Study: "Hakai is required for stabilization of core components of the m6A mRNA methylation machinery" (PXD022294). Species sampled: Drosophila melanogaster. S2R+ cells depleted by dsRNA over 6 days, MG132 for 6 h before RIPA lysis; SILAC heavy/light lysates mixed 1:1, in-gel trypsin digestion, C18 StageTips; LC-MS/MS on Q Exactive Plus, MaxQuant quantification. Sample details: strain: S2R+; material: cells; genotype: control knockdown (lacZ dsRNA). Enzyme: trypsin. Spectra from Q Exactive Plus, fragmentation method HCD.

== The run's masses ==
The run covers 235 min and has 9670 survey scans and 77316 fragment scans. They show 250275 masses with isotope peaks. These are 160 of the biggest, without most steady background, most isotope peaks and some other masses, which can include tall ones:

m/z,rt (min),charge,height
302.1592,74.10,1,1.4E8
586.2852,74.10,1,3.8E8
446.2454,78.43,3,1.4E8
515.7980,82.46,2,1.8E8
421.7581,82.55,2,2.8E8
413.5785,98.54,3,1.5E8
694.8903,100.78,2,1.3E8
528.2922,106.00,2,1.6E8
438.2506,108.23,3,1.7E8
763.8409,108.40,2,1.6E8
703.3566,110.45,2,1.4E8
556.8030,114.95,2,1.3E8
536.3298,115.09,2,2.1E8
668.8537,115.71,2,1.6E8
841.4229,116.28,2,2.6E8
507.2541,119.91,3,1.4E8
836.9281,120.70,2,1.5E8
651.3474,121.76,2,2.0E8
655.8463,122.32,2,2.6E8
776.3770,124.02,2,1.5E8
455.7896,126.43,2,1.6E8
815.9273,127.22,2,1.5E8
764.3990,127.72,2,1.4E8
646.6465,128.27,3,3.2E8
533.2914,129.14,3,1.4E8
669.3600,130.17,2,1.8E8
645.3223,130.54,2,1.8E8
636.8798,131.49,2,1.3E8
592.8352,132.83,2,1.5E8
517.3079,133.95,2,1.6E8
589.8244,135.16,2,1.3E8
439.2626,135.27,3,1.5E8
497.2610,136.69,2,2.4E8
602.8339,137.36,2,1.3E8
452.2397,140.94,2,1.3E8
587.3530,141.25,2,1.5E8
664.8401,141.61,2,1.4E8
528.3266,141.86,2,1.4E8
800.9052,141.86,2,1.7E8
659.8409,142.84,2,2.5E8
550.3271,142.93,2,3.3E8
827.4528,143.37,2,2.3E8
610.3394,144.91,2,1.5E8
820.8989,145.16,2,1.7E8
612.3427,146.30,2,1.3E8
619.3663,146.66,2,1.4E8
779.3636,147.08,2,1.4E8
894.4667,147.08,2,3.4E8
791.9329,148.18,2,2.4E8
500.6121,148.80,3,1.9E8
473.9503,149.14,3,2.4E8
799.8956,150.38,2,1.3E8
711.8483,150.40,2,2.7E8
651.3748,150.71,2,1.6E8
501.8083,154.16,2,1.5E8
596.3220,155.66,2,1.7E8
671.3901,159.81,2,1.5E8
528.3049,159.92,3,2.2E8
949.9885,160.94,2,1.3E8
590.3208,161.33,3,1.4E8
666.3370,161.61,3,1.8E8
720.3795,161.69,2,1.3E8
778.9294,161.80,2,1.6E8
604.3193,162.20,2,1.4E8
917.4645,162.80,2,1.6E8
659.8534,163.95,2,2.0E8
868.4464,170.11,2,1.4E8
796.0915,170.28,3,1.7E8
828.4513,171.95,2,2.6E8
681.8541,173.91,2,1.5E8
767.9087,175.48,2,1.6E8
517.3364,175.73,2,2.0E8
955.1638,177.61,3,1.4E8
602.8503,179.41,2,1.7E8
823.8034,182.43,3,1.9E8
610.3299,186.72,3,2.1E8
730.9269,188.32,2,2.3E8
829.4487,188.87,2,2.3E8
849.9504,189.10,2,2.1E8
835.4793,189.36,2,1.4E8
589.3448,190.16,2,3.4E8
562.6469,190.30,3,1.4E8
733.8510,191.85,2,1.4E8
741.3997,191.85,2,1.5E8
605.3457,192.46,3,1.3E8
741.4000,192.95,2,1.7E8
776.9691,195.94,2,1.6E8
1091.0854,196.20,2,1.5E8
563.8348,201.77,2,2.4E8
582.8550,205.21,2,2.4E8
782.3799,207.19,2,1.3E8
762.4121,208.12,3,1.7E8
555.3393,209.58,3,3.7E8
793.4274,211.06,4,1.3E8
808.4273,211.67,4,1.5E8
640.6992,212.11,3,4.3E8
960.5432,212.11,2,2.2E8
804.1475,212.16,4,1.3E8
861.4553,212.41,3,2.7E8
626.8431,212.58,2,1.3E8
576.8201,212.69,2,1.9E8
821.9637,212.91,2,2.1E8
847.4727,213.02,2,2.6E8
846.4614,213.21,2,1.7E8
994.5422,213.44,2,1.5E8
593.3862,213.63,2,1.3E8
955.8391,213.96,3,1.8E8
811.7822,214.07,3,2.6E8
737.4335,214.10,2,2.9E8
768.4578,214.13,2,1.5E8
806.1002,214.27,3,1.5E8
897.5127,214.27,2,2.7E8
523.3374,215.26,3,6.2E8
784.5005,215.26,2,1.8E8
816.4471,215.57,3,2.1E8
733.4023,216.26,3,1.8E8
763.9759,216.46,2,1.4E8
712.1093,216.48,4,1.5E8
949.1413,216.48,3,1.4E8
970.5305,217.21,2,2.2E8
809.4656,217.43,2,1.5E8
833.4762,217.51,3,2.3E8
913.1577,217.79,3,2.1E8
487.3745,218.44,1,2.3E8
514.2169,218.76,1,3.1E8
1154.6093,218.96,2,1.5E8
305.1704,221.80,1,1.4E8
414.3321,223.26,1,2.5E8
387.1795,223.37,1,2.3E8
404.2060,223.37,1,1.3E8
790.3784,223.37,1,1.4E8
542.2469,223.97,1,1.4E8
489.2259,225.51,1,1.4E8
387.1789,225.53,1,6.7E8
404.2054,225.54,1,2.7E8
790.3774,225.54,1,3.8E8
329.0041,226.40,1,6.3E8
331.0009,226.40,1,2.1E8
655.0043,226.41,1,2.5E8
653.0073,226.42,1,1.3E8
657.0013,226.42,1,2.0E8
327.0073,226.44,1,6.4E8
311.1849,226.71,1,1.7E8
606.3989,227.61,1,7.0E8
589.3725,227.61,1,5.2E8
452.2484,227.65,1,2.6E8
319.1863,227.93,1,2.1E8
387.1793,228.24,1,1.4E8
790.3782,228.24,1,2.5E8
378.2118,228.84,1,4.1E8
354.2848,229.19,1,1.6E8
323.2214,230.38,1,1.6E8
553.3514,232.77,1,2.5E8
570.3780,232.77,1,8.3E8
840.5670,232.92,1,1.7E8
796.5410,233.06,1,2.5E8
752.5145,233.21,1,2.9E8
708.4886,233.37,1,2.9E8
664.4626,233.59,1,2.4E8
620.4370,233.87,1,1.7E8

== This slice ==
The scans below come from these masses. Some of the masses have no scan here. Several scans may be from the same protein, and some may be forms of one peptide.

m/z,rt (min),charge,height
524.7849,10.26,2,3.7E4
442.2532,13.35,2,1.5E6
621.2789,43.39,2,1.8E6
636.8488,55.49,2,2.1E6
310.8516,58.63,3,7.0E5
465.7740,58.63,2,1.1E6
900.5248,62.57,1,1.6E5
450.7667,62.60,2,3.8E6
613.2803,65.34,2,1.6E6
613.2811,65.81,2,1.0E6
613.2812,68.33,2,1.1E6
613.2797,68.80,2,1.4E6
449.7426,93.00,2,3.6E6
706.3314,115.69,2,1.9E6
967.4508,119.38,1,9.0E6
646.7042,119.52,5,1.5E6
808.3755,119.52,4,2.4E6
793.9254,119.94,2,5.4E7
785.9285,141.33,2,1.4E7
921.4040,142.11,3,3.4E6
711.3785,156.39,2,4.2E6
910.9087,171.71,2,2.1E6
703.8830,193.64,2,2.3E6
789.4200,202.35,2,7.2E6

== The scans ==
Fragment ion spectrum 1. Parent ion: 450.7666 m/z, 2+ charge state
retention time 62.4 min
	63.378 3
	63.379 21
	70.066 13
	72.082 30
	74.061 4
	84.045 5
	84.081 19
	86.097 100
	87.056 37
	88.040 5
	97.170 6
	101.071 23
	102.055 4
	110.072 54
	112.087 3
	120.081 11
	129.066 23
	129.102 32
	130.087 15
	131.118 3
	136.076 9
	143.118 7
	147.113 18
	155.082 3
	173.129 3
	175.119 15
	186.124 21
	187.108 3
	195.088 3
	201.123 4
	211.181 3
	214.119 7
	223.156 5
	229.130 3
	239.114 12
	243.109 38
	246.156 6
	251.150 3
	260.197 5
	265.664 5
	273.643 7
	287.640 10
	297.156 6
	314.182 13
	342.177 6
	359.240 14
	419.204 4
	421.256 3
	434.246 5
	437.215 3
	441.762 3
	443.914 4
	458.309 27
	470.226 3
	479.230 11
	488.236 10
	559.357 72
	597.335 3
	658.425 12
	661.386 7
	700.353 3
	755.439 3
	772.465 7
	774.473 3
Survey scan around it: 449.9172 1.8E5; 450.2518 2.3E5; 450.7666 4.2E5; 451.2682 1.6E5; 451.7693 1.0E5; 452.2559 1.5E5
Interpreted peaks: y1 at 175.119 | y2 at 246.156 | y3 at 359.240 | y4 at 458.309 | y5 at 559.357 | y6 at 658.425 | y7 at 772.465 | b2 at 129.066 | b3 at 243.109 | b4 at 342.177 | y2-NH3 at 229.130 | y7-NH3 at 755.439 | a2 at 101.071 | a4 at 314.182 | p-H2O(2+) at 441.762 | internal-VT-CO at 173.129 | internal-NV-CO at 186.124 | internal-VT at 201.123 | internal-NV at 214.119 | immonium V at 72.082 | immonium T at 74.061 | immonium L/I at 86.097 | immonium N at 87.056 | immonium R-NH3 at 112.087
Interpretation: GANVTVIAR, 99%

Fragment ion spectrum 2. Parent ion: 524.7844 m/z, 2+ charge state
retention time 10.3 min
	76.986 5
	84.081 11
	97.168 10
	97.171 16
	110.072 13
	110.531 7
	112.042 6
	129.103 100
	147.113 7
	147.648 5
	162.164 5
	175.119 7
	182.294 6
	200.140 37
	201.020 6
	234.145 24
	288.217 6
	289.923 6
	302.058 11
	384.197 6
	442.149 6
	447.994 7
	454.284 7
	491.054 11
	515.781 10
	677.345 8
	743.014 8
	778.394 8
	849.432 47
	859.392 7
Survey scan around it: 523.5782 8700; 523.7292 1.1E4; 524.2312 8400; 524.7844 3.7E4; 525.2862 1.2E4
Interpreted peaks: y1 at 147.113 | y2 at 234.145 | y6 at 677.345 | y7 at 778.394 | y8 at 849.432 | b2 at 200.140 | y1-H2O at 129.103 | p-H2O(2+) at 515.781 | immonium K-NH3 at 84.081
Interpretation: AKATSQVESK, 90%

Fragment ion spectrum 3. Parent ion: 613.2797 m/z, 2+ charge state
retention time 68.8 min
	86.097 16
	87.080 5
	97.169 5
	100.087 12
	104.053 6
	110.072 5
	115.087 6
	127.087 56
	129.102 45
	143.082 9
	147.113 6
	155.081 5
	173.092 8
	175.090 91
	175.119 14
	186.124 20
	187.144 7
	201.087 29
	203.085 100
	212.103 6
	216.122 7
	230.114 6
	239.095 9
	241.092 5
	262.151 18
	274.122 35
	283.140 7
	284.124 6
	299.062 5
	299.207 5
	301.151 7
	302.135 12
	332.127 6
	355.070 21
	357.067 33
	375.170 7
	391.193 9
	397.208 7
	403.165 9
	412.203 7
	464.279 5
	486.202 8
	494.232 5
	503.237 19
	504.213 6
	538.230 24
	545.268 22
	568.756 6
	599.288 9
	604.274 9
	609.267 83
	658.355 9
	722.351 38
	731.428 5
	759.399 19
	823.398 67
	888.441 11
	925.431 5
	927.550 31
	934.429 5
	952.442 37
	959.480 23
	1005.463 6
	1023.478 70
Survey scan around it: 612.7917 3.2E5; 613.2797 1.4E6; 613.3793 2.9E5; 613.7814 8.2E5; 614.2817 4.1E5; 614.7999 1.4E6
Interpreted peaks: y1 at 175.119 | y2 at 262.151 | y3 at 391.193 | y4 at 538.230 | y5 at 609.267 | y6 at 722.351 | y7 at 823.398 | y7(2+) at 412.203 | y8 at 952.442 | y9 at 1023.478 | b2 at 203.085 | b3 at 274.122 | b4 at 403.165 | b5 at 504.213 | y5-CH4SO at 545.268 | y6-CH4SO at 658.355 | y7-CH4SO at 759.399 | y8-CH4SO at 888.441 | y8-H2O at 934.429 | y9-CH4SO at 959.480 | y9-H2O at 1005.463 | y9-H2O(2+) at 503.237 | y10-H2O(2+) at 568.756 | b5-H2O at 486.202 | b6-H2O at 599.288 | a2 at 175.090 | a4 at 375.170 | p-H2O(2+) at 604.274 | internal-AE-CO at 173.092 | internal-AE at 201.087 | internal-AET-H2O at 284.124 | internal-AET at 302.135 | internal-MAE at 332.127 | immonium L/I at 86.097 | immonium M at 104.053
Interpretation: AMAETIAM(+15.99)ESR, 99%

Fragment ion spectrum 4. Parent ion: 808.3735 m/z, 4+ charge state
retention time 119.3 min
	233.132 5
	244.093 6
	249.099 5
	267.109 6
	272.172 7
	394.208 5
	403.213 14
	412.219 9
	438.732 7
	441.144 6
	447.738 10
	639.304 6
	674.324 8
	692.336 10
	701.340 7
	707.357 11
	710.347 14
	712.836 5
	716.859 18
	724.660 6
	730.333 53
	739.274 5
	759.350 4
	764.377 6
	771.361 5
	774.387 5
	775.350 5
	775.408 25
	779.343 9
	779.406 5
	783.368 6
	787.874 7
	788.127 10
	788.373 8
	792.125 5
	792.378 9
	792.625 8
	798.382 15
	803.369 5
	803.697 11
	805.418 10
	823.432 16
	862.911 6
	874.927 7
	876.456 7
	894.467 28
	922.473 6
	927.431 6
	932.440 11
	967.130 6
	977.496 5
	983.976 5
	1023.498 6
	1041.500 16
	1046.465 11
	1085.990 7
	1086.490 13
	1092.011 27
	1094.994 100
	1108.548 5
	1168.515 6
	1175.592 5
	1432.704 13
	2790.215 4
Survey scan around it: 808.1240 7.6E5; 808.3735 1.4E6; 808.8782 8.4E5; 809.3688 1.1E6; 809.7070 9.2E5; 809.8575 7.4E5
Interpreted peaks: y2 at 272.172 | y12 at 1432.704 | y12(2+) at 716.859 | y15(2+) at 874.927 | y16(2+) at 932.440 | y17(2+) at 1046.465 | y18(2+) at 1094.994 | y18(3+) at 730.333 | y19(2+) at 1168.515 | y19(3+) at 779.343 | b2 at 267.109 | b7 at 710.347 | b8 at 823.432 | b8(2+) at 412.219 | b9 at 894.467 | b9(2+) at 447.738 | b10 at 1041.500 | y18-H2O(2+) at 1085.990 | y18-NH3(2+) at 1086.490 | b2-H2O at 249.099 | b7-H2O at 692.336 | b8-H2O at 805.418 | b8-H2O(2+) at 403.213 | b9-H2O at 876.456 | b9-H2O(2+) at 438.732 | b10-H2O at 1023.498 | p-CH4SO(4+) at 792.125 | internal-PC(+125.05)D at 441.144 | p-CH4SO(4+) 13C at 792.378 | p-CH4SO(4+) 13C2 at 792.625
Interpretation: EHGVSVTLAM(+15.99)PC(+125.05)DTNTPGFEEEEKSKPR picked at isotope +1, 90%

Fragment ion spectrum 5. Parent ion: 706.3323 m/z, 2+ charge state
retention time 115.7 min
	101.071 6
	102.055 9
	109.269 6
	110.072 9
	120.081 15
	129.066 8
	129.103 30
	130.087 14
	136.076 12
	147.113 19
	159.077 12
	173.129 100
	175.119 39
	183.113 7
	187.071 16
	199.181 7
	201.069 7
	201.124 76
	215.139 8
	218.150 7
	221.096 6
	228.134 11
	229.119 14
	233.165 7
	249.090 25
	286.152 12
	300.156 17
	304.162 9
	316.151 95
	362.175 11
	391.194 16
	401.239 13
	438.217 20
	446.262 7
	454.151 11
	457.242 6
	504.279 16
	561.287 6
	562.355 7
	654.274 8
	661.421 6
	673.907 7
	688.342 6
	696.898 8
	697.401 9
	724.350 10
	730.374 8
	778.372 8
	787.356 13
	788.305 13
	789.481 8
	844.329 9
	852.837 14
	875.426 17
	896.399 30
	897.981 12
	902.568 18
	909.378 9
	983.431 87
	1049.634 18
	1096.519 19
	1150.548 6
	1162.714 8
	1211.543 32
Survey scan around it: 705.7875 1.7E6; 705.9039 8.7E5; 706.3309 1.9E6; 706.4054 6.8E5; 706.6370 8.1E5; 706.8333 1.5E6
Interpreted peaks: y1 at 147.113 | y2 at 218.150 | y4 at 446.262 | y5 at 561.287 | y6 at 724.350 | y8 at 896.399 | y9 at 983.431 | y10 at 1096.519 | y11 at 1211.543 | b2 at 201.124 | b3 at 316.151 | y1-H2O at 129.103 | y1-NH3 at 130.087 | b2-H2O at 183.113 | a2 at 173.129 | internal-LD at 229.119 | internal-Q(+0.98)VA at 300.156 | immonium Y at 136.076
Interpretation: SLDISGDYDQ(+0.98)VAK, 95%

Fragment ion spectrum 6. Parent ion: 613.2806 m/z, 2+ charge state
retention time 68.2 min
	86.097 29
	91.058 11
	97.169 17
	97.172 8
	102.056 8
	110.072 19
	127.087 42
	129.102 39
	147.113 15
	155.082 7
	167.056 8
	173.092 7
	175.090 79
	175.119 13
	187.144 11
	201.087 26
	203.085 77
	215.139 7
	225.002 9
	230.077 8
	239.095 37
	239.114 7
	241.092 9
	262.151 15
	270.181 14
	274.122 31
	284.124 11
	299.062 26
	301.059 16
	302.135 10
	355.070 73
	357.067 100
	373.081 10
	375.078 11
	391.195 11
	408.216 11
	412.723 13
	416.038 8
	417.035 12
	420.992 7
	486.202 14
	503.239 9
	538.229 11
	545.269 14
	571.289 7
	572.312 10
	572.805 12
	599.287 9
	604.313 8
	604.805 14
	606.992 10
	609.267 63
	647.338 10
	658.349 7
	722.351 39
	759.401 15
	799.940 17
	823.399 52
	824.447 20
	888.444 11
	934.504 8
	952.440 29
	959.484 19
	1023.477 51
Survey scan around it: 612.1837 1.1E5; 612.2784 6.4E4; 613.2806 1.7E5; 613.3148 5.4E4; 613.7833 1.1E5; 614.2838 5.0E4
Same precursor as scan 3. Recurring here: scan 3's y2, y3, y4, y5, y6, y7, y8 and y9.
Interpreted peaks: y1 at 175.119 | y2 at 262.151 | y3 at 391.195 | y4 at 538.229 | y5 at 609.267 | y6 at 722.351 | y7 at 823.399 | y8 at 952.440 | y9 at 1023.477 | b2 at 203.085 | b3 at 274.122 | y5-CH4SO at 545.269 | y6-CH4SO at 658.349 | y7-CH4SO at 759.401 | y8-CH4SO at 888.444 | y9-CH4SO at 959.484 | y9-H2O(2+) at 503.239 | b5-H2O at 486.202 | b6-H2O at 599.287 | a2 at 175.090 | internal-AET-H2O at 284.124 | internal-AET at 302.135 | immonium L/I at 86.097 | immonium E at 102.056
Interpretation: AMAETIAM(+15.99)ESR, 99%

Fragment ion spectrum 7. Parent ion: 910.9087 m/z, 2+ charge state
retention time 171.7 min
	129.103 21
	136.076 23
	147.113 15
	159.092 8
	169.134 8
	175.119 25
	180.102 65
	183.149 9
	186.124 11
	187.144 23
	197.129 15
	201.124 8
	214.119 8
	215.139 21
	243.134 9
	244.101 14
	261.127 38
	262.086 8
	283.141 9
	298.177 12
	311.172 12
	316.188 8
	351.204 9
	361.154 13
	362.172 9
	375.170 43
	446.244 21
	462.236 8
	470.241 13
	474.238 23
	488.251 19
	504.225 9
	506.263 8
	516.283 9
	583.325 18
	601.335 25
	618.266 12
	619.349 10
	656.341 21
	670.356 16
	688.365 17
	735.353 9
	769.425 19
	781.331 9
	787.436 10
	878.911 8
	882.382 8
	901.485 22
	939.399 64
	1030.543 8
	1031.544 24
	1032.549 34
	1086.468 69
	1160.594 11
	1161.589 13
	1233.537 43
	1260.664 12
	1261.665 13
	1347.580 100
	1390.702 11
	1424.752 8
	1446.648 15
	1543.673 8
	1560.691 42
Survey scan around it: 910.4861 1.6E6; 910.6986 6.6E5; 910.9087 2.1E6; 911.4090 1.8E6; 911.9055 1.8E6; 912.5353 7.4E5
Interpreted peaks: y1 at 175.119 | y3 at 504.225 | y4 at 618.266 | y5 at 781.331 | y6 at 882.382 | y7 at 939.399 | y8 at 1086.468 | y9 at 1233.537 | y10 at 1347.580 | y11 at 1446.648 | y12 at 1560.691 | b2 at 261.127 | b3 at 375.170 | b4 at 474.238 | b6 at 735.353 | y12-NH3 at 1543.673 | b2-CH4SO at 197.129 | b3-CH4SO at 311.172 | a4 at 446.244 | p-CH4SO(2+) at 878.911 | internal-NV-CO at 186.124 | internal-NV at 214.119 | internal-M(+15.99)N at 262.086 | internal-M(+15.99)NV at 361.154 | immonium Y at 136.076
Interpretation: LM(+15.99)NVNFFGTYNC(+125.05)TR, 99%

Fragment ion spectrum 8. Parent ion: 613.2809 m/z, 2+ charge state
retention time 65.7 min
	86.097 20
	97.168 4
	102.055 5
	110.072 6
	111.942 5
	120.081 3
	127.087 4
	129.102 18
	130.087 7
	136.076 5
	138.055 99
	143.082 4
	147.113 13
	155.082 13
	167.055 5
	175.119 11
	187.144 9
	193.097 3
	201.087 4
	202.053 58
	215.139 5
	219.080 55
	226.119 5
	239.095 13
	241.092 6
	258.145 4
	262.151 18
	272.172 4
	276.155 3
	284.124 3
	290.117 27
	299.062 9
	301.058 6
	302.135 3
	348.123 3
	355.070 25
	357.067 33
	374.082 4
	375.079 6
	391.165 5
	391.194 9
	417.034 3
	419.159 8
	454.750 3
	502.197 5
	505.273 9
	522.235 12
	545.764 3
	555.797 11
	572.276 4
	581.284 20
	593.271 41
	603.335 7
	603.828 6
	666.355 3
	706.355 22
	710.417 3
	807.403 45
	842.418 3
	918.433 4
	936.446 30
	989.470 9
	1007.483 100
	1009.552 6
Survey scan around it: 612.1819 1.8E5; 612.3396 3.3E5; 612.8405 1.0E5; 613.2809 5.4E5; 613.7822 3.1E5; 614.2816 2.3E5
Same precursor as scan 6, but 2 min earlier. A modification may sit on another residue here, which would move the fragments between the two sites. The peaks in common include that scan's y1, y2 and y3.
Interpreted peaks: y1 at 175.119 | y2 at 262.151 | y3 at 391.194 | y4 at 522.235 | y5 at 593.271 | y6 at 706.355 | y7 at 807.403 | y8 at 936.446 | y9 at 1007.483 | b2 at 219.080 | b3 at 290.117 | b4 at 419.159 | y8-H2O at 918.433 | y9-H2O at 989.470 | b2-CH4SO at 155.082 | b3-CH4SO at 226.119 | b5-H2O at 502.197 | a4 at 391.165 | p-CH4SO(2+) at 581.284 | internal-TI-CO at 187.144 | internal-AE at 201.087 | internal-TI at 215.139 | internal-AET-H2O at 284.124 | internal-AET at 302.135 | internal-M(+15.99)AE at 348.123 | immonium L/I at 86.097 | immonium E at 102.055
Interpretation: AM(+15.99)AETIAMESR, 99%

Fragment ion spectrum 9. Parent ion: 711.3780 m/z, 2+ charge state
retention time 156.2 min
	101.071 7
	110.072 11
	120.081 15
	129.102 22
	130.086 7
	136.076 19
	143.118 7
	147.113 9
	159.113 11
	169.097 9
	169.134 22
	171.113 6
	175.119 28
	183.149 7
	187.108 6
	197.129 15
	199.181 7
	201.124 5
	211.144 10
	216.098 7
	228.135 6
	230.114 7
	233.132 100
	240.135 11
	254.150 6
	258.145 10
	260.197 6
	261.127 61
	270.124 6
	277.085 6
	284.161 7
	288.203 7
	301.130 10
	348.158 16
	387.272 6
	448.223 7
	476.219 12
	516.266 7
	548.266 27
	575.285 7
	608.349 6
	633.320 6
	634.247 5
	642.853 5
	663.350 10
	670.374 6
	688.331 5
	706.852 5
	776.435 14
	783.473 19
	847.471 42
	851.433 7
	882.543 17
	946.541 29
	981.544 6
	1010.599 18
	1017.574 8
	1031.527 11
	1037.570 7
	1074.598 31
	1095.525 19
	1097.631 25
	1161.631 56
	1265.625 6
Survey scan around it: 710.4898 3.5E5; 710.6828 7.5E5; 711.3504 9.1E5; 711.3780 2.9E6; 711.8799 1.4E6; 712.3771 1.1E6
Interpreted peaks: y1 at 175.119 | y2 at 288.203 | y3 at 387.272 | y5 at 663.350 | y6 at 776.435 | y7 at 847.471 | y8 at 946.541 | y9 at 1017.574 | y10 at 1074.598 | y11 at 1161.631 | b2 at 261.127 | b3 at 348.158 | b5 at 476.219 | b6 at 575.285 | y7-CH4SO at 783.473 | y8-CH4SO at 882.543 | y10-CH4SO at 1010.599 | y11-CH4SO at 1097.631 | b2-CH4SO at 197.129 | b3-CH4SO at 284.161 | a2 at 233.132 | a5 at 448.223 | internal-AV-CO at 143.118 | internal-AV at 171.113 | internal-LS at 201.124 | internal-SGA at 216.098 | internal-GAV at 228.135 | internal-LSG-H2O at 240.135 | internal-LSG at 258.145 | internal-M(+15.99)E at 277.085
Interpretation: M(+15.99)LSGAVALM(+15.99)EVIR, 99%

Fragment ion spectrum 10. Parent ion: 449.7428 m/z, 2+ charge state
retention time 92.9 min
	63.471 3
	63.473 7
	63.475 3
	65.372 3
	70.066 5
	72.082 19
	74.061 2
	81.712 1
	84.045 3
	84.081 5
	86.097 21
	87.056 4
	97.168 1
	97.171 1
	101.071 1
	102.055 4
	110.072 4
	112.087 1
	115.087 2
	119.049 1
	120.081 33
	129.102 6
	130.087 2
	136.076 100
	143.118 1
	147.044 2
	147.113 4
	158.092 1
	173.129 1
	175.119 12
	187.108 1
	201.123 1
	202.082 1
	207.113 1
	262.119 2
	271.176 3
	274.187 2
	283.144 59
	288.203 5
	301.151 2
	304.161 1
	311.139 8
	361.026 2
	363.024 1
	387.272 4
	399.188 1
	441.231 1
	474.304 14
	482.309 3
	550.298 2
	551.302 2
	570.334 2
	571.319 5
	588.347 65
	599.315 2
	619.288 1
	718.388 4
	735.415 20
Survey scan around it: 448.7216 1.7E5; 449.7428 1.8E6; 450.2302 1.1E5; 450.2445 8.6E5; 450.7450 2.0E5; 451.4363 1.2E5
Interpreted peaks: y1 at 175.119 | y2 at 288.203 | y3 at 387.272 | y4 at 474.304 | y5 at 588.347 | y6 at 735.415 | b2 at 311.139 | y1-NH3 at 158.092 | y2-NH3 at 271.176 | y5-H2O at 570.334 | y5-NH3 at 571.319 | y6-NH3 at 718.388 | a2 at 283.144 | p-NH3(2+) at 441.231 | internal-SV at 187.108 | internal-NS at 202.082 | internal-FN at 262.119 | internal-NSV at 301.151 | immonium V at 72.082 | immonium L/I at 86.097 | immonium N at 87.056 | immonium R-NH3 at 112.087 | immonium F at 120.081 | immonium Y at 136.076
Interpretation: YFNSVIR, 99%

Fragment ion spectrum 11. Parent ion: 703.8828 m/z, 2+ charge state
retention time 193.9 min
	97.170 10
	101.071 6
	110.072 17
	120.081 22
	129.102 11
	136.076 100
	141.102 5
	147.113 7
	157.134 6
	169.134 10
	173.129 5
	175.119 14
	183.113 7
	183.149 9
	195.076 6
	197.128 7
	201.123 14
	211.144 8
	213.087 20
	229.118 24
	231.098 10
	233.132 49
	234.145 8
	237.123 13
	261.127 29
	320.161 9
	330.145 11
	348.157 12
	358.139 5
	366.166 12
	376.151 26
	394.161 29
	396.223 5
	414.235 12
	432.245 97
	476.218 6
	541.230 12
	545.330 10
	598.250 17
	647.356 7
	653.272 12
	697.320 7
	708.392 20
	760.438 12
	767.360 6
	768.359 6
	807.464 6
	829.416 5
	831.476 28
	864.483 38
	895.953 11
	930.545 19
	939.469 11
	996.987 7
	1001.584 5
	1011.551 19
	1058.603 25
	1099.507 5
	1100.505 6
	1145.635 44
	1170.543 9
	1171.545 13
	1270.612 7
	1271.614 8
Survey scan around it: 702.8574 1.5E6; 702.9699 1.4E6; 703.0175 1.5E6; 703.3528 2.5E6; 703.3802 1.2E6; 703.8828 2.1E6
Interpreted peaks: y1 at 175.119 | y5 at 647.356 | y6 at 760.438 | y7 at 831.476 | y8 at 930.545 | y9 at 1001.584 | y10 at 1058.603 | y11 at 1145.635 | b2 at 261.127 | b3 at 348.157 | b5 at 476.218 | b2-CH4SO at 197.128 | b3-H2O at 330.145 | a2 at 233.132 | a3 at 320.161
Interpretation: M(+15.99)LSGAVALMEVIR picked at isotope +1, 99%

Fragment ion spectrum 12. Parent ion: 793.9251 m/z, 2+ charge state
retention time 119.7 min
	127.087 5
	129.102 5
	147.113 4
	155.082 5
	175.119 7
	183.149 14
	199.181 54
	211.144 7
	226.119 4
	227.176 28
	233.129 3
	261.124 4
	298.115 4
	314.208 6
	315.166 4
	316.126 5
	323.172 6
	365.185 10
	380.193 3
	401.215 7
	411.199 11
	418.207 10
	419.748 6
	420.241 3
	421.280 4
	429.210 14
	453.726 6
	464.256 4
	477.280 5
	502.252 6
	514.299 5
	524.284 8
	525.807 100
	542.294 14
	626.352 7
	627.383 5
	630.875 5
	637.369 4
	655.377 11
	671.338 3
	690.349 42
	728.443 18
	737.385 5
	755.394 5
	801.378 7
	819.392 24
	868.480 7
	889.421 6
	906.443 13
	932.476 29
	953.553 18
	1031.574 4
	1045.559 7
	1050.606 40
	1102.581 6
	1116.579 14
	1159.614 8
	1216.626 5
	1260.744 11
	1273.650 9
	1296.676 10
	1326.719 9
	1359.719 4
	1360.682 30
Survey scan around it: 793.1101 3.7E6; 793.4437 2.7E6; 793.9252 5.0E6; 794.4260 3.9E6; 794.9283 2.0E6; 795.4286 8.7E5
Interpreted peaks: y1 at 147.113 | y3 at 365.185 | y4 at 464.256 | y6 at 690.349 | y7 at 819.392 | y8 at 932.476 | y9 at 1045.559 | y10 at 1102.581 | y11 at 1159.614 | y12 at 1216.626 | y13 at 1273.650 | y14 at 1360.682 | y15(2+) at 737.385 | b2 at 227.176 | b3 at 314.208 | b7 at 542.294 | b8 at 655.377 | y1-H2O at 129.102 | y6-CH4SO at 626.352 | y7-CH4SO at 755.394 | y7-H2O at 801.378 | y8-CH4SO at 868.480 | y14-CH4SO at 1296.676 | b7-H2O at 524.284 | b8-H2O at 637.369 | a2 at 199.181 | a7 at 514.299 | a8 at 627.383 | internal-ISGG at 315.166
Interpretation: IISGGGGLIEPEVM(+15.99)AK, 99%
Another precursor seems to contribute: GPPQQQQAAPLPLPPQPAGSIKR, 3+, precursor 792.78. Ions: b2 at 155.082 | y1 at 175.119 | b4 at 380.193 | y7 at 728.443 | b9 at 906.443 | y9 at 953.553 | y10 at 1050.606 | b11 at 1116.579 | y12 at 1260.744 | b13 at 1326.719

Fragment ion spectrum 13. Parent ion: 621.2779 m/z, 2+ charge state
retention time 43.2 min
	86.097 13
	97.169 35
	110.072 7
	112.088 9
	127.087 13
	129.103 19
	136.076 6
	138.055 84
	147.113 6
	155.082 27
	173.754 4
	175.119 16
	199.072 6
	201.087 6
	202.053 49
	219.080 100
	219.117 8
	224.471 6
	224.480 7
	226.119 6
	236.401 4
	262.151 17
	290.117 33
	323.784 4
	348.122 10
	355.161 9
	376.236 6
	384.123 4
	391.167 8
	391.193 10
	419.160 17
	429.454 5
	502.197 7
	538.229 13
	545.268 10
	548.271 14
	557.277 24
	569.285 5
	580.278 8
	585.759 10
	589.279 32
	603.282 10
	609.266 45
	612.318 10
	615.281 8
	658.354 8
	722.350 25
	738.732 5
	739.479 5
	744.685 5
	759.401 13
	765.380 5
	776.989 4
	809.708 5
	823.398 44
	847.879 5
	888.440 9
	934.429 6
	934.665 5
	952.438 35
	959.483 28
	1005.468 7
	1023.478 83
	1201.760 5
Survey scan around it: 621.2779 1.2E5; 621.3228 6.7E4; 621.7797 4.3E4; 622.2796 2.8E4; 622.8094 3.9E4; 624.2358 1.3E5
Against scan 8, the neutral mass is about 15.99 Da heavier. Shared peaks include that scan's b2, b3, b4, y1, y2 and y3. Moved by the same mass: scan 8's y4 to 538.229, y5 to 609.266, y6 to 722.350, y7 to 823.398, y8 to 952.438.
Interpreted peaks: y1 at 175.119 | y2 at 262.151 | y3 at 391.193 | y4 at 538.229 | y5 at 609.266 | y6 at 722.350 | y7 at 823.398 | y8 at 952.438 | y9 at 1023.478 | y10(2+) at 585.759 | b2 at 219.080 | b3 at 290.117 | b4 at 419.160 | y5-CH4SO at 545.268 | y6-CH4SO at 658.354 | y7-CH4SO at 759.401 | y8-CH4SO at 888.440 | y8-H2O at 934.429 | y9-CH4SO at 959.483 | y9-H2O at 1005.468 | b2-CH4SO at 155.082 | b3-CH4SO at 226.119 | b4-CH4SO at 355.161 | b5-H2O at 502.197 | b6-H2O at 615.281 | a4 at 391.167 | p-CH4SO(2+) at 589.279 | internal-AE at 201.087 | internal-M(+15.99)AE at 348.122 | immonium L/I at 86.097 | immonium R-NH3 at 112.088
Interpretation: AM(+15.99)AETIAM(+15.99)ESR, 99%

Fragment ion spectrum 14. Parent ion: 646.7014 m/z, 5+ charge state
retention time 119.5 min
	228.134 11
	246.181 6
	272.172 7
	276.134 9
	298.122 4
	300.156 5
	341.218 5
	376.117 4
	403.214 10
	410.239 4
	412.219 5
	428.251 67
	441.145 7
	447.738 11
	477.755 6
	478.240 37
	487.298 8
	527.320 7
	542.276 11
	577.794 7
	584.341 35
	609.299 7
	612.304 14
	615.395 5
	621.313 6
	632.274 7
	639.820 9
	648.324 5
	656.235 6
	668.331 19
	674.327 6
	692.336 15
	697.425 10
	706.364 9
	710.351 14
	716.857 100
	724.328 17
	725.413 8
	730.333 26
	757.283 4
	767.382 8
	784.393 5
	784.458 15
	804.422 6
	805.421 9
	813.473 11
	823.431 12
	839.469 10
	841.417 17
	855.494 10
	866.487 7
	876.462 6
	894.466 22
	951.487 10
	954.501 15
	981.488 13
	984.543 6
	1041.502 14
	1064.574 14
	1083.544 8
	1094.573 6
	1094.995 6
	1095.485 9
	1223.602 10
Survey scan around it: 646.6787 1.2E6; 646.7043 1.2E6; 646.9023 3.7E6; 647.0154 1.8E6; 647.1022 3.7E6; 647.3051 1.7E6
Interpreted peaks: y2 at 272.172 | y4 at 487.298 | y5 at 615.395 | y10(2+) at 639.820 | y11(2+) at 668.331 | y12(2+) at 716.857 | y12(3+) at 478.240 | y13(2+) at 767.382 | y18(2+) at 1094.995 | y18(3+) at 730.333 | b6 at 609.299 | b7 at 710.351 | b8 at 823.431 | b8(2+) at 412.219 | b9 at 894.466 | b9(2+) at 447.738 | b10 at 1041.502 | b7-H2O at 692.336 | b8-H2O at 805.421 | b8-H2O(2+) at 403.214 | b9-H2O at 876.462 | internal-PC(+125.05)D at 441.145 | internal-PC(+125.05)DTN at 656.235 | internal-PC(+125.05)DTNT at 757.283
Interpretation: EHGVSVTLAM(+15.99)PC(+125.05)DTNTPGFEEEEKSKPR, 90%
Another precursor seems to contribute: NVRVEGEGLEASIGVPPSK, 3+, precursor 646.68. Ions: y4 at 428.251 | y5 at 527.320 | y6 at 584.341 | y7 at 697.425 | b7 at 784.393 | y8 at 784.458 | b8 at 841.417 | y9 at 855.494 | b9 at 954.501 | y10 at 984.543 | b10 at 1083.544

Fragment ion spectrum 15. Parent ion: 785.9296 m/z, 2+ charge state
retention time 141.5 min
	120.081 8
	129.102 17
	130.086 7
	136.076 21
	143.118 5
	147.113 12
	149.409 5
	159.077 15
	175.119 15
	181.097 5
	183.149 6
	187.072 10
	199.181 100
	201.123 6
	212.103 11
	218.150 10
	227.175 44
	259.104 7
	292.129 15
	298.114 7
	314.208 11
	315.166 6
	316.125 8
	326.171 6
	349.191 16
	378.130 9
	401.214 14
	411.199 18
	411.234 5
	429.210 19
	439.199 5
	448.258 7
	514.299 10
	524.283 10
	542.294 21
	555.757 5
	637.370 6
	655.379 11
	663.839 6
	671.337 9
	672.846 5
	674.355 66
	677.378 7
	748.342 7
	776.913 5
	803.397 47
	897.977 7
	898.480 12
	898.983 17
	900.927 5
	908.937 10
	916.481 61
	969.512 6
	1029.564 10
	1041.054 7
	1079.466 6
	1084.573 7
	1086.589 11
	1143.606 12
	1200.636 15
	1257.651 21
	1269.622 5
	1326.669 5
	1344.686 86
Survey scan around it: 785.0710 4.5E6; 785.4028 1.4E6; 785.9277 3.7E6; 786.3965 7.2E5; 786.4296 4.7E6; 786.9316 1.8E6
Against scan 12, the neutral mass is about 15.99 Da lighter. Shared peaks include scan 12's b2, b3, b7, b8 and y1. Moved by the same mass: that scan's y3 to 349.191, y4 to 448.258, y6 to 674.355, y7 to 803.397, y8 to 916.481.
Interpreted peaks: y1 at 147.113 | y2 at 218.150 | y3 at 349.191 | y4 at 448.258 | y6 at 674.355 | y7 at 803.397 | y8 at 916.481 | y9 at 1029.564 | y10 at 1086.589 | y11 at 1143.606 | y12 at 1200.636 | y13 at 1257.651 | y14 at 1344.686 | y14(2+) at 672.846 | b2 at 227.175 | b3 at 314.208 | b7 at 542.294 | b8 at 655.379 | y1-H2O at 129.102 | y1-NH3 at 130.086 | y2-NH3 at 201.123 | y8-H2O at 898.480 | y14-H2O at 1326.669 | y14-H2O(2+) at 663.839 | b7-H2O at 524.283 | b8-H2O at 637.370 | a2 at 199.181 | a7 at 514.299 | internal-SGGG at 259.104 | internal-ISGG at 315.166 | internal-PEV at 326.171
Interpretation: IISGGGGLIEPEVMAK, 99%

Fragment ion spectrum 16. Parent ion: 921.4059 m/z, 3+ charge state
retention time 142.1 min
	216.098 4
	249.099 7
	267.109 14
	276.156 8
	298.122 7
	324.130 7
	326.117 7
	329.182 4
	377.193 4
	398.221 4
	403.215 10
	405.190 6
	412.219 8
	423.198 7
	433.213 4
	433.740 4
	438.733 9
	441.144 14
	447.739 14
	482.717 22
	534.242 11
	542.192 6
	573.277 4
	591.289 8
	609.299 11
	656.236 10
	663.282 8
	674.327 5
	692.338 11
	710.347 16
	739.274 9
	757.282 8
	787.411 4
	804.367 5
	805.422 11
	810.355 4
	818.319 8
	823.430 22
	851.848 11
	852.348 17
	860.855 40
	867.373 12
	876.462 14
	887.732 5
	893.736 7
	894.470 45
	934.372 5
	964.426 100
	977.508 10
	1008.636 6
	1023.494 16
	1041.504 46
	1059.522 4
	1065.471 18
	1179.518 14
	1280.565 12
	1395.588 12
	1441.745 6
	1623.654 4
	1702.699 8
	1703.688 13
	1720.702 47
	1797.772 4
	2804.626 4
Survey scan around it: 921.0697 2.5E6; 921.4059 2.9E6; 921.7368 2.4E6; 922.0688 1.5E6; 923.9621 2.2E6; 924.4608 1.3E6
Interpreted peaks: y2 at 276.156 | y4 at 534.242 | y5 at 663.282 | y6 at 810.355 | y7 at 867.373 | y8 at 964.426 | y8(2+) at 482.717 | y9 at 1065.471 | y10 at 1179.518 | y11 at 1280.565 | y12 at 1395.588 | y13 at 1623.654 | y14 at 1720.702 | y14(2+) at 860.855 | y15(2+) at 934.372 | b2 at 267.109 | b3 at 324.130 | b4 at 423.198 | b6 at 609.299 | b7 at 710.347 | b8 at 823.430 | b8(2+) at 412.219 | b9 at 894.470 | b9(2+) at 447.739 | b10 at 1041.504 | b16 at 1797.772 | y14-H2O at 1702.699 | y14-NH3 at 1703.688 | y14-H2O(2+) at 851.848 | y14-NH3(2+) at 852.348 | b2-H2O at 249.099 | b6-H2O at 591.289 | b7-H2O at 692.338 | b8-H2O at 805.422 | b8-H2O(2+) at 403.215 | b9-H2O at 876.462 | b9-H2O(2+) at 438.733 | b10-CH4SO at 977.508 | b10-H2O at 1023.494 | internal-TN at 216.098 | internal-PC(+125.05)-CO at 298.122 | internal-PC(+125.05) at 326.117 | internal-TLAM(+15.99) at 433.213 | internal-PC(+125.05)D at 441.144 | internal-PC(+125.05)DT at 542.192 | internal-PC(+125.05)DTN at 656.236 | internal-PC(+125.05)DTNT at 757.282
Interpretation: EHGVSVTLAM(+15.99)PC(+125.05)DTNTPGFEEEEK picked at isotope +1, 99%

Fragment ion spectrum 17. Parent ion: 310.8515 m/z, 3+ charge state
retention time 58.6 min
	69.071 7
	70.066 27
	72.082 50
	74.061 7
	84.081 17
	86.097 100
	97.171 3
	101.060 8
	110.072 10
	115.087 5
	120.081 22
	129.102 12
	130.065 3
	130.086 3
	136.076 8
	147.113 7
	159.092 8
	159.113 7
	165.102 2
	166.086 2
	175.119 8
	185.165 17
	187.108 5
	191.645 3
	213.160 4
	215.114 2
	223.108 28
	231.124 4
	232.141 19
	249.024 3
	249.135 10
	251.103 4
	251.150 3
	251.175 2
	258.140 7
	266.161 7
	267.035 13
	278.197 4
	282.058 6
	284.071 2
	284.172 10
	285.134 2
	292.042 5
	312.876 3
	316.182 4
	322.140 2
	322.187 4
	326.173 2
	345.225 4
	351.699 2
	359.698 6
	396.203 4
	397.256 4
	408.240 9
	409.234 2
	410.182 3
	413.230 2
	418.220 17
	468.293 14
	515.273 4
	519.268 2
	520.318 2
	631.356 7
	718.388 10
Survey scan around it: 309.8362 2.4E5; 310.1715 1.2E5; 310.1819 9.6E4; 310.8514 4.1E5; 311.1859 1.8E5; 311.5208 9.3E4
Interpreted peaks: y1 at 147.113 | y1(2+) at 74.061 | y2 at 284.172 | y3 at 397.256 | y4 at 468.293 | y5 at 631.356 | y5(2+) at 316.182 | y6 at 718.388 | y6(2+) at 359.698 | y7(2+) at 409.234 | b2 at 213.160 | y1-H2O at 129.102 | y1-NH3 at 130.086 | y2-H2O at 266.161 | a2 at 185.165 | internal-VS-CO at 159.113 | internal-VS at 187.108 | internal-SY-CO at 223.108 | internal-SY at 251.103 | internal-LH at 251.150 | internal-SYA at 322.140 | internal-ALH at 322.187 | immonium V at 72.082 | immonium K-NH3 at 84.081 | immonium L/I at 86.097 | immonium H at 110.072 | immonium Y at 136.076
Interpretation: IVSYALHK, 99%

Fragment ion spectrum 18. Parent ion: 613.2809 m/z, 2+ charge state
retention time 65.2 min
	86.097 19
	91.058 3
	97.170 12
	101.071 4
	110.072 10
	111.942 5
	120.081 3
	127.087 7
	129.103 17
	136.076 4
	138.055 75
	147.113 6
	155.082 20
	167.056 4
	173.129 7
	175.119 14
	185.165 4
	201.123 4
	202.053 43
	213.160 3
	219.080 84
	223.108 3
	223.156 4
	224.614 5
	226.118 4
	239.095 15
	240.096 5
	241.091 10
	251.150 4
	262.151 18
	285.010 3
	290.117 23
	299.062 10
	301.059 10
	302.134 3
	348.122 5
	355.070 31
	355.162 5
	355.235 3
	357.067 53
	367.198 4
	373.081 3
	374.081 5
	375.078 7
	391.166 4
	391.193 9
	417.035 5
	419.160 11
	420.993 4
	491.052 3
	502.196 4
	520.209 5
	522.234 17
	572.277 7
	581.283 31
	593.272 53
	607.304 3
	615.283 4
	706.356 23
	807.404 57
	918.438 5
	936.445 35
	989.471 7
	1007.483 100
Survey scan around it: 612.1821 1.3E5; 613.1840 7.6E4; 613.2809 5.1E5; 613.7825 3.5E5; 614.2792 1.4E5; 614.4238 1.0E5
Same precursor as scan 8. The peaks in common include scan 8's y2, y3, y4, y5, y6, y7, y8 and y9.
Interpreted peaks: y1 at 175.119 | y2 at 262.151 | y3 at 391.193 | y4 at 522.234 | y5 at 593.272 | y6 at 706.356 | y7 at 807.404 | y8 at 936.445 | y9 at 1007.483 | b2 at 219.080 | b3 at 290.117 | b4 at 419.160 | b5 at 520.209 | y8-H2O at 918.438 | y9-H2O at 989.471 | b2-CH4SO at 155.082 | b3-CH4SO at 226.118 | b4-CH4SO at 355.162 | b5-H2O at 502.196 | b6-H2O at 615.283 | a4 at 391.166 | p-CH4SO(2+) at 581.283 | internal-AET at 302.134 | internal-M(+15.99)AE at 348.122 | immonium L/I at 86.097
Interpretation: AM(+15.99)AETIAMESR, 99%

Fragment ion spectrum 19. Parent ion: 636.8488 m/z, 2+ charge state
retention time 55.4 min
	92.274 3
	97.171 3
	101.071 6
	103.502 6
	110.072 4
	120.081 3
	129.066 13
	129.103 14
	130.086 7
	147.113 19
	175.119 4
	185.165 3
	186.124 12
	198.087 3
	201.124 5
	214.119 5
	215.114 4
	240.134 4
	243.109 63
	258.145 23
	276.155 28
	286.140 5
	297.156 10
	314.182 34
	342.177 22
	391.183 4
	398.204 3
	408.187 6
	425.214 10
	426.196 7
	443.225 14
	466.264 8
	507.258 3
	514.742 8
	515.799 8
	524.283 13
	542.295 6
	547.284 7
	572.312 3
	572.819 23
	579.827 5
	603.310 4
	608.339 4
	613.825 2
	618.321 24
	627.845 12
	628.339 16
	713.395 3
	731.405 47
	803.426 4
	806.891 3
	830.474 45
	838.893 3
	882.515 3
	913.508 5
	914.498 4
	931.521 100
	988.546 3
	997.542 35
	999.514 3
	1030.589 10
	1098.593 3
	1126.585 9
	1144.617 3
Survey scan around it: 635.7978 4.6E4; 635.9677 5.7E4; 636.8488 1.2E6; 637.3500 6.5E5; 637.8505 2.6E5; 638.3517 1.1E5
Relative to scan 1, this peptide measures about 372.16 Da heavier. The peaks in common include scan 1's b2, b3 and b4. Shifted by that mass: scan 1's y1 to 547.284 (y4 here), y2 to 618.321 (y5 here), y3 to 731.405 (y6 here), y4 to 830.474 (y7 here), y5 to 931.521 (y8 here).
Interpreted peaks: y1 at 147.113 | y2 at 276.155 | y3 at 391.183 | y4 at 547.284 | y5 at 618.321 | y6 at 731.405 | y7 at 830.474 | y8 at 931.521 | y8(2+) at 466.264 | y9 at 1030.589 | y9(2+) at 515.799 | y10(2+) at 572.819 | y11(2+) at 608.339 | b2 at 129.066 | b3 at 243.109 | b4 at 342.177 | b5 at 443.225 | b6 at 542.295 | b9 at 882.515 | b10 at 997.542 | b11 at 1126.585 | y1-H2O at 129.103 | y1-NH3 at 130.086 | y2-H2O at 258.145 | y6-H2O at 713.395 | y8-H2O at 913.508 | y8-NH3 at 914.498 | b5-H2O at 425.214 | b5-NH3 at 426.196 | b6-H2O at 524.283 | a2 at 101.071 | a3 at 215.114 | a4 at 314.182 | a11 at 1098.593 | p-H2O(2+) at 627.845 | p-NH3(2+) at 628.339 | internal-NV-CO at 186.124 | internal-VT at 201.124 | internal-NV at 214.119
Interpretation: GANVTVIARDEK, 99%

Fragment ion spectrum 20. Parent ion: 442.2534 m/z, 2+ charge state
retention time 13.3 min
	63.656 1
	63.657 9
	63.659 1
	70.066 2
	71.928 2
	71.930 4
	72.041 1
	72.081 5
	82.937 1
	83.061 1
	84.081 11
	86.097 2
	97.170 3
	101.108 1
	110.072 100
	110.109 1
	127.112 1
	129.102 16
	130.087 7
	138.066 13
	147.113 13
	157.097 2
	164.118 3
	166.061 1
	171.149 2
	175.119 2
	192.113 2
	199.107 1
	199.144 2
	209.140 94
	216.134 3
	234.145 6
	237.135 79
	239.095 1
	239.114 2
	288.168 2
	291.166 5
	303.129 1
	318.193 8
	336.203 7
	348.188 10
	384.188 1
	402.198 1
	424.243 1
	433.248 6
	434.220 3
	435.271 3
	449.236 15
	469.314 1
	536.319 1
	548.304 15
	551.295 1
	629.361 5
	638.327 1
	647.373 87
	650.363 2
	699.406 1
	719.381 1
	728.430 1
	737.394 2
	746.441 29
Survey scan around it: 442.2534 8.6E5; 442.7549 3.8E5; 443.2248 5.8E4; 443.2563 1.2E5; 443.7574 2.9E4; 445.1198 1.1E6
Interpreted peaks: y1 at 147.113 | y2 at 234.145 | y3 at 291.166 | y4 at 348.188 | y5 at 449.236 | y6 at 548.304 | y7 at 647.373 | y8 at 746.441 | b2 at 237.135 | b3 at 336.203 | b4 at 435.271 | b5 at 536.319 | b7 at 650.363 | b8 at 737.394 | y1-H2O at 129.102 | y1-NH3 at 130.087 | y2-H2O at 216.134 | y7-H2O at 629.361 | y8-H2O at 728.430 | b3-H2O at 318.193 | b6-H2O(2+) at 288.168 | b8-H2O at 719.381 | a2 at 209.140 | p-H2O(2+) at 433.248 | internal-VV-CO at 171.149 | internal-VV at 199.144 | internal-TGGS at 303.129 | immonium V at 72.081 | immonium K-NH3 at 84.081 | immonium K at 101.108 | immonium H at 110.072
Interpretation: HVVVTGGSK, 99%

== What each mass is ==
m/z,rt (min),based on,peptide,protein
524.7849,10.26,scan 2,AKATSQVESK,Kdsr
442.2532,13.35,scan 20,HVVVTGGSK,Kdsr
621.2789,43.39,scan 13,AM(+15.99)AETIAM(+15.99)ESR,Kdsr
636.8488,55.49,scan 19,GANVTVIARDEK,Kdsr
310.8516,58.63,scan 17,IVSYALHK,Kdsr
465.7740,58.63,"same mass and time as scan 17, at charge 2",IVSYALHK,Kdsr
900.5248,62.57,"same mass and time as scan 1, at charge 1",GANVTVIAR,Kdsr
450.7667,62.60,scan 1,GANVTVIAR,Kdsr
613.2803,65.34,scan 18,AM(+15.99)AETIAMESR,Kdsr
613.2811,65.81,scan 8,AM(+15.99)AETIAMESR,Kdsr
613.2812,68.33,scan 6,AMAETIAM(+15.99)ESR,Kdsr
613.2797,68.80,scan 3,AMAETIAM(+15.99)ESR,Kdsr
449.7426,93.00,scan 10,YFNSVIR,Kdsr
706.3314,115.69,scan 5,SLDISGDYDQ(+0.98)VAK,Kdsr
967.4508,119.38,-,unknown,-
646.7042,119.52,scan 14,EHGVSVTLAM(+15.99)PC(+125.05)DTNTPGFEEEEKSKPR,Kdsr
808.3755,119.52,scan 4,EHGVSVTLAM(+15.99)PC(+125.05)DTNTPGFEEEEKSKPR picked at isotope +1,Kdsr
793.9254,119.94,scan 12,IISGGGGLIEPEVM(+15.99)AK,Kdsr
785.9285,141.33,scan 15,IISGGGGLIEPEVMAK,Kdsr
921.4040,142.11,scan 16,EHGVSVTLAM(+15.99)PC(+125.05)DTNTPGFEEEEK picked at isotope +1,Kdsr
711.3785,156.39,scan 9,M(+15.99)LSGAVALM(+15.99)EVIR,Kdsr
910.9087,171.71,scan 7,LM(+15.99)NVNFFGTYNC(+125.05)TR,Kdsr
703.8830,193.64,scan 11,M(+15.99)LSGAVALMEVIR picked at isotope +1,Kdsr
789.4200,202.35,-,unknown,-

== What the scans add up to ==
- Scans 1, 2, 3, 4, 5, 6, 7, 8, 9, 10, 11, 12, 13, 14, 15, 16, 17, 18, 19 and 20: 13 peptides of 3-dehydrosphinganine reductase (Kdsr, Q9VBU5). These scans cover residues 37-45, 59-83, 94-106, 144-157, 198-236, 240-255, 305-319 and 327-336 of its 336 residues.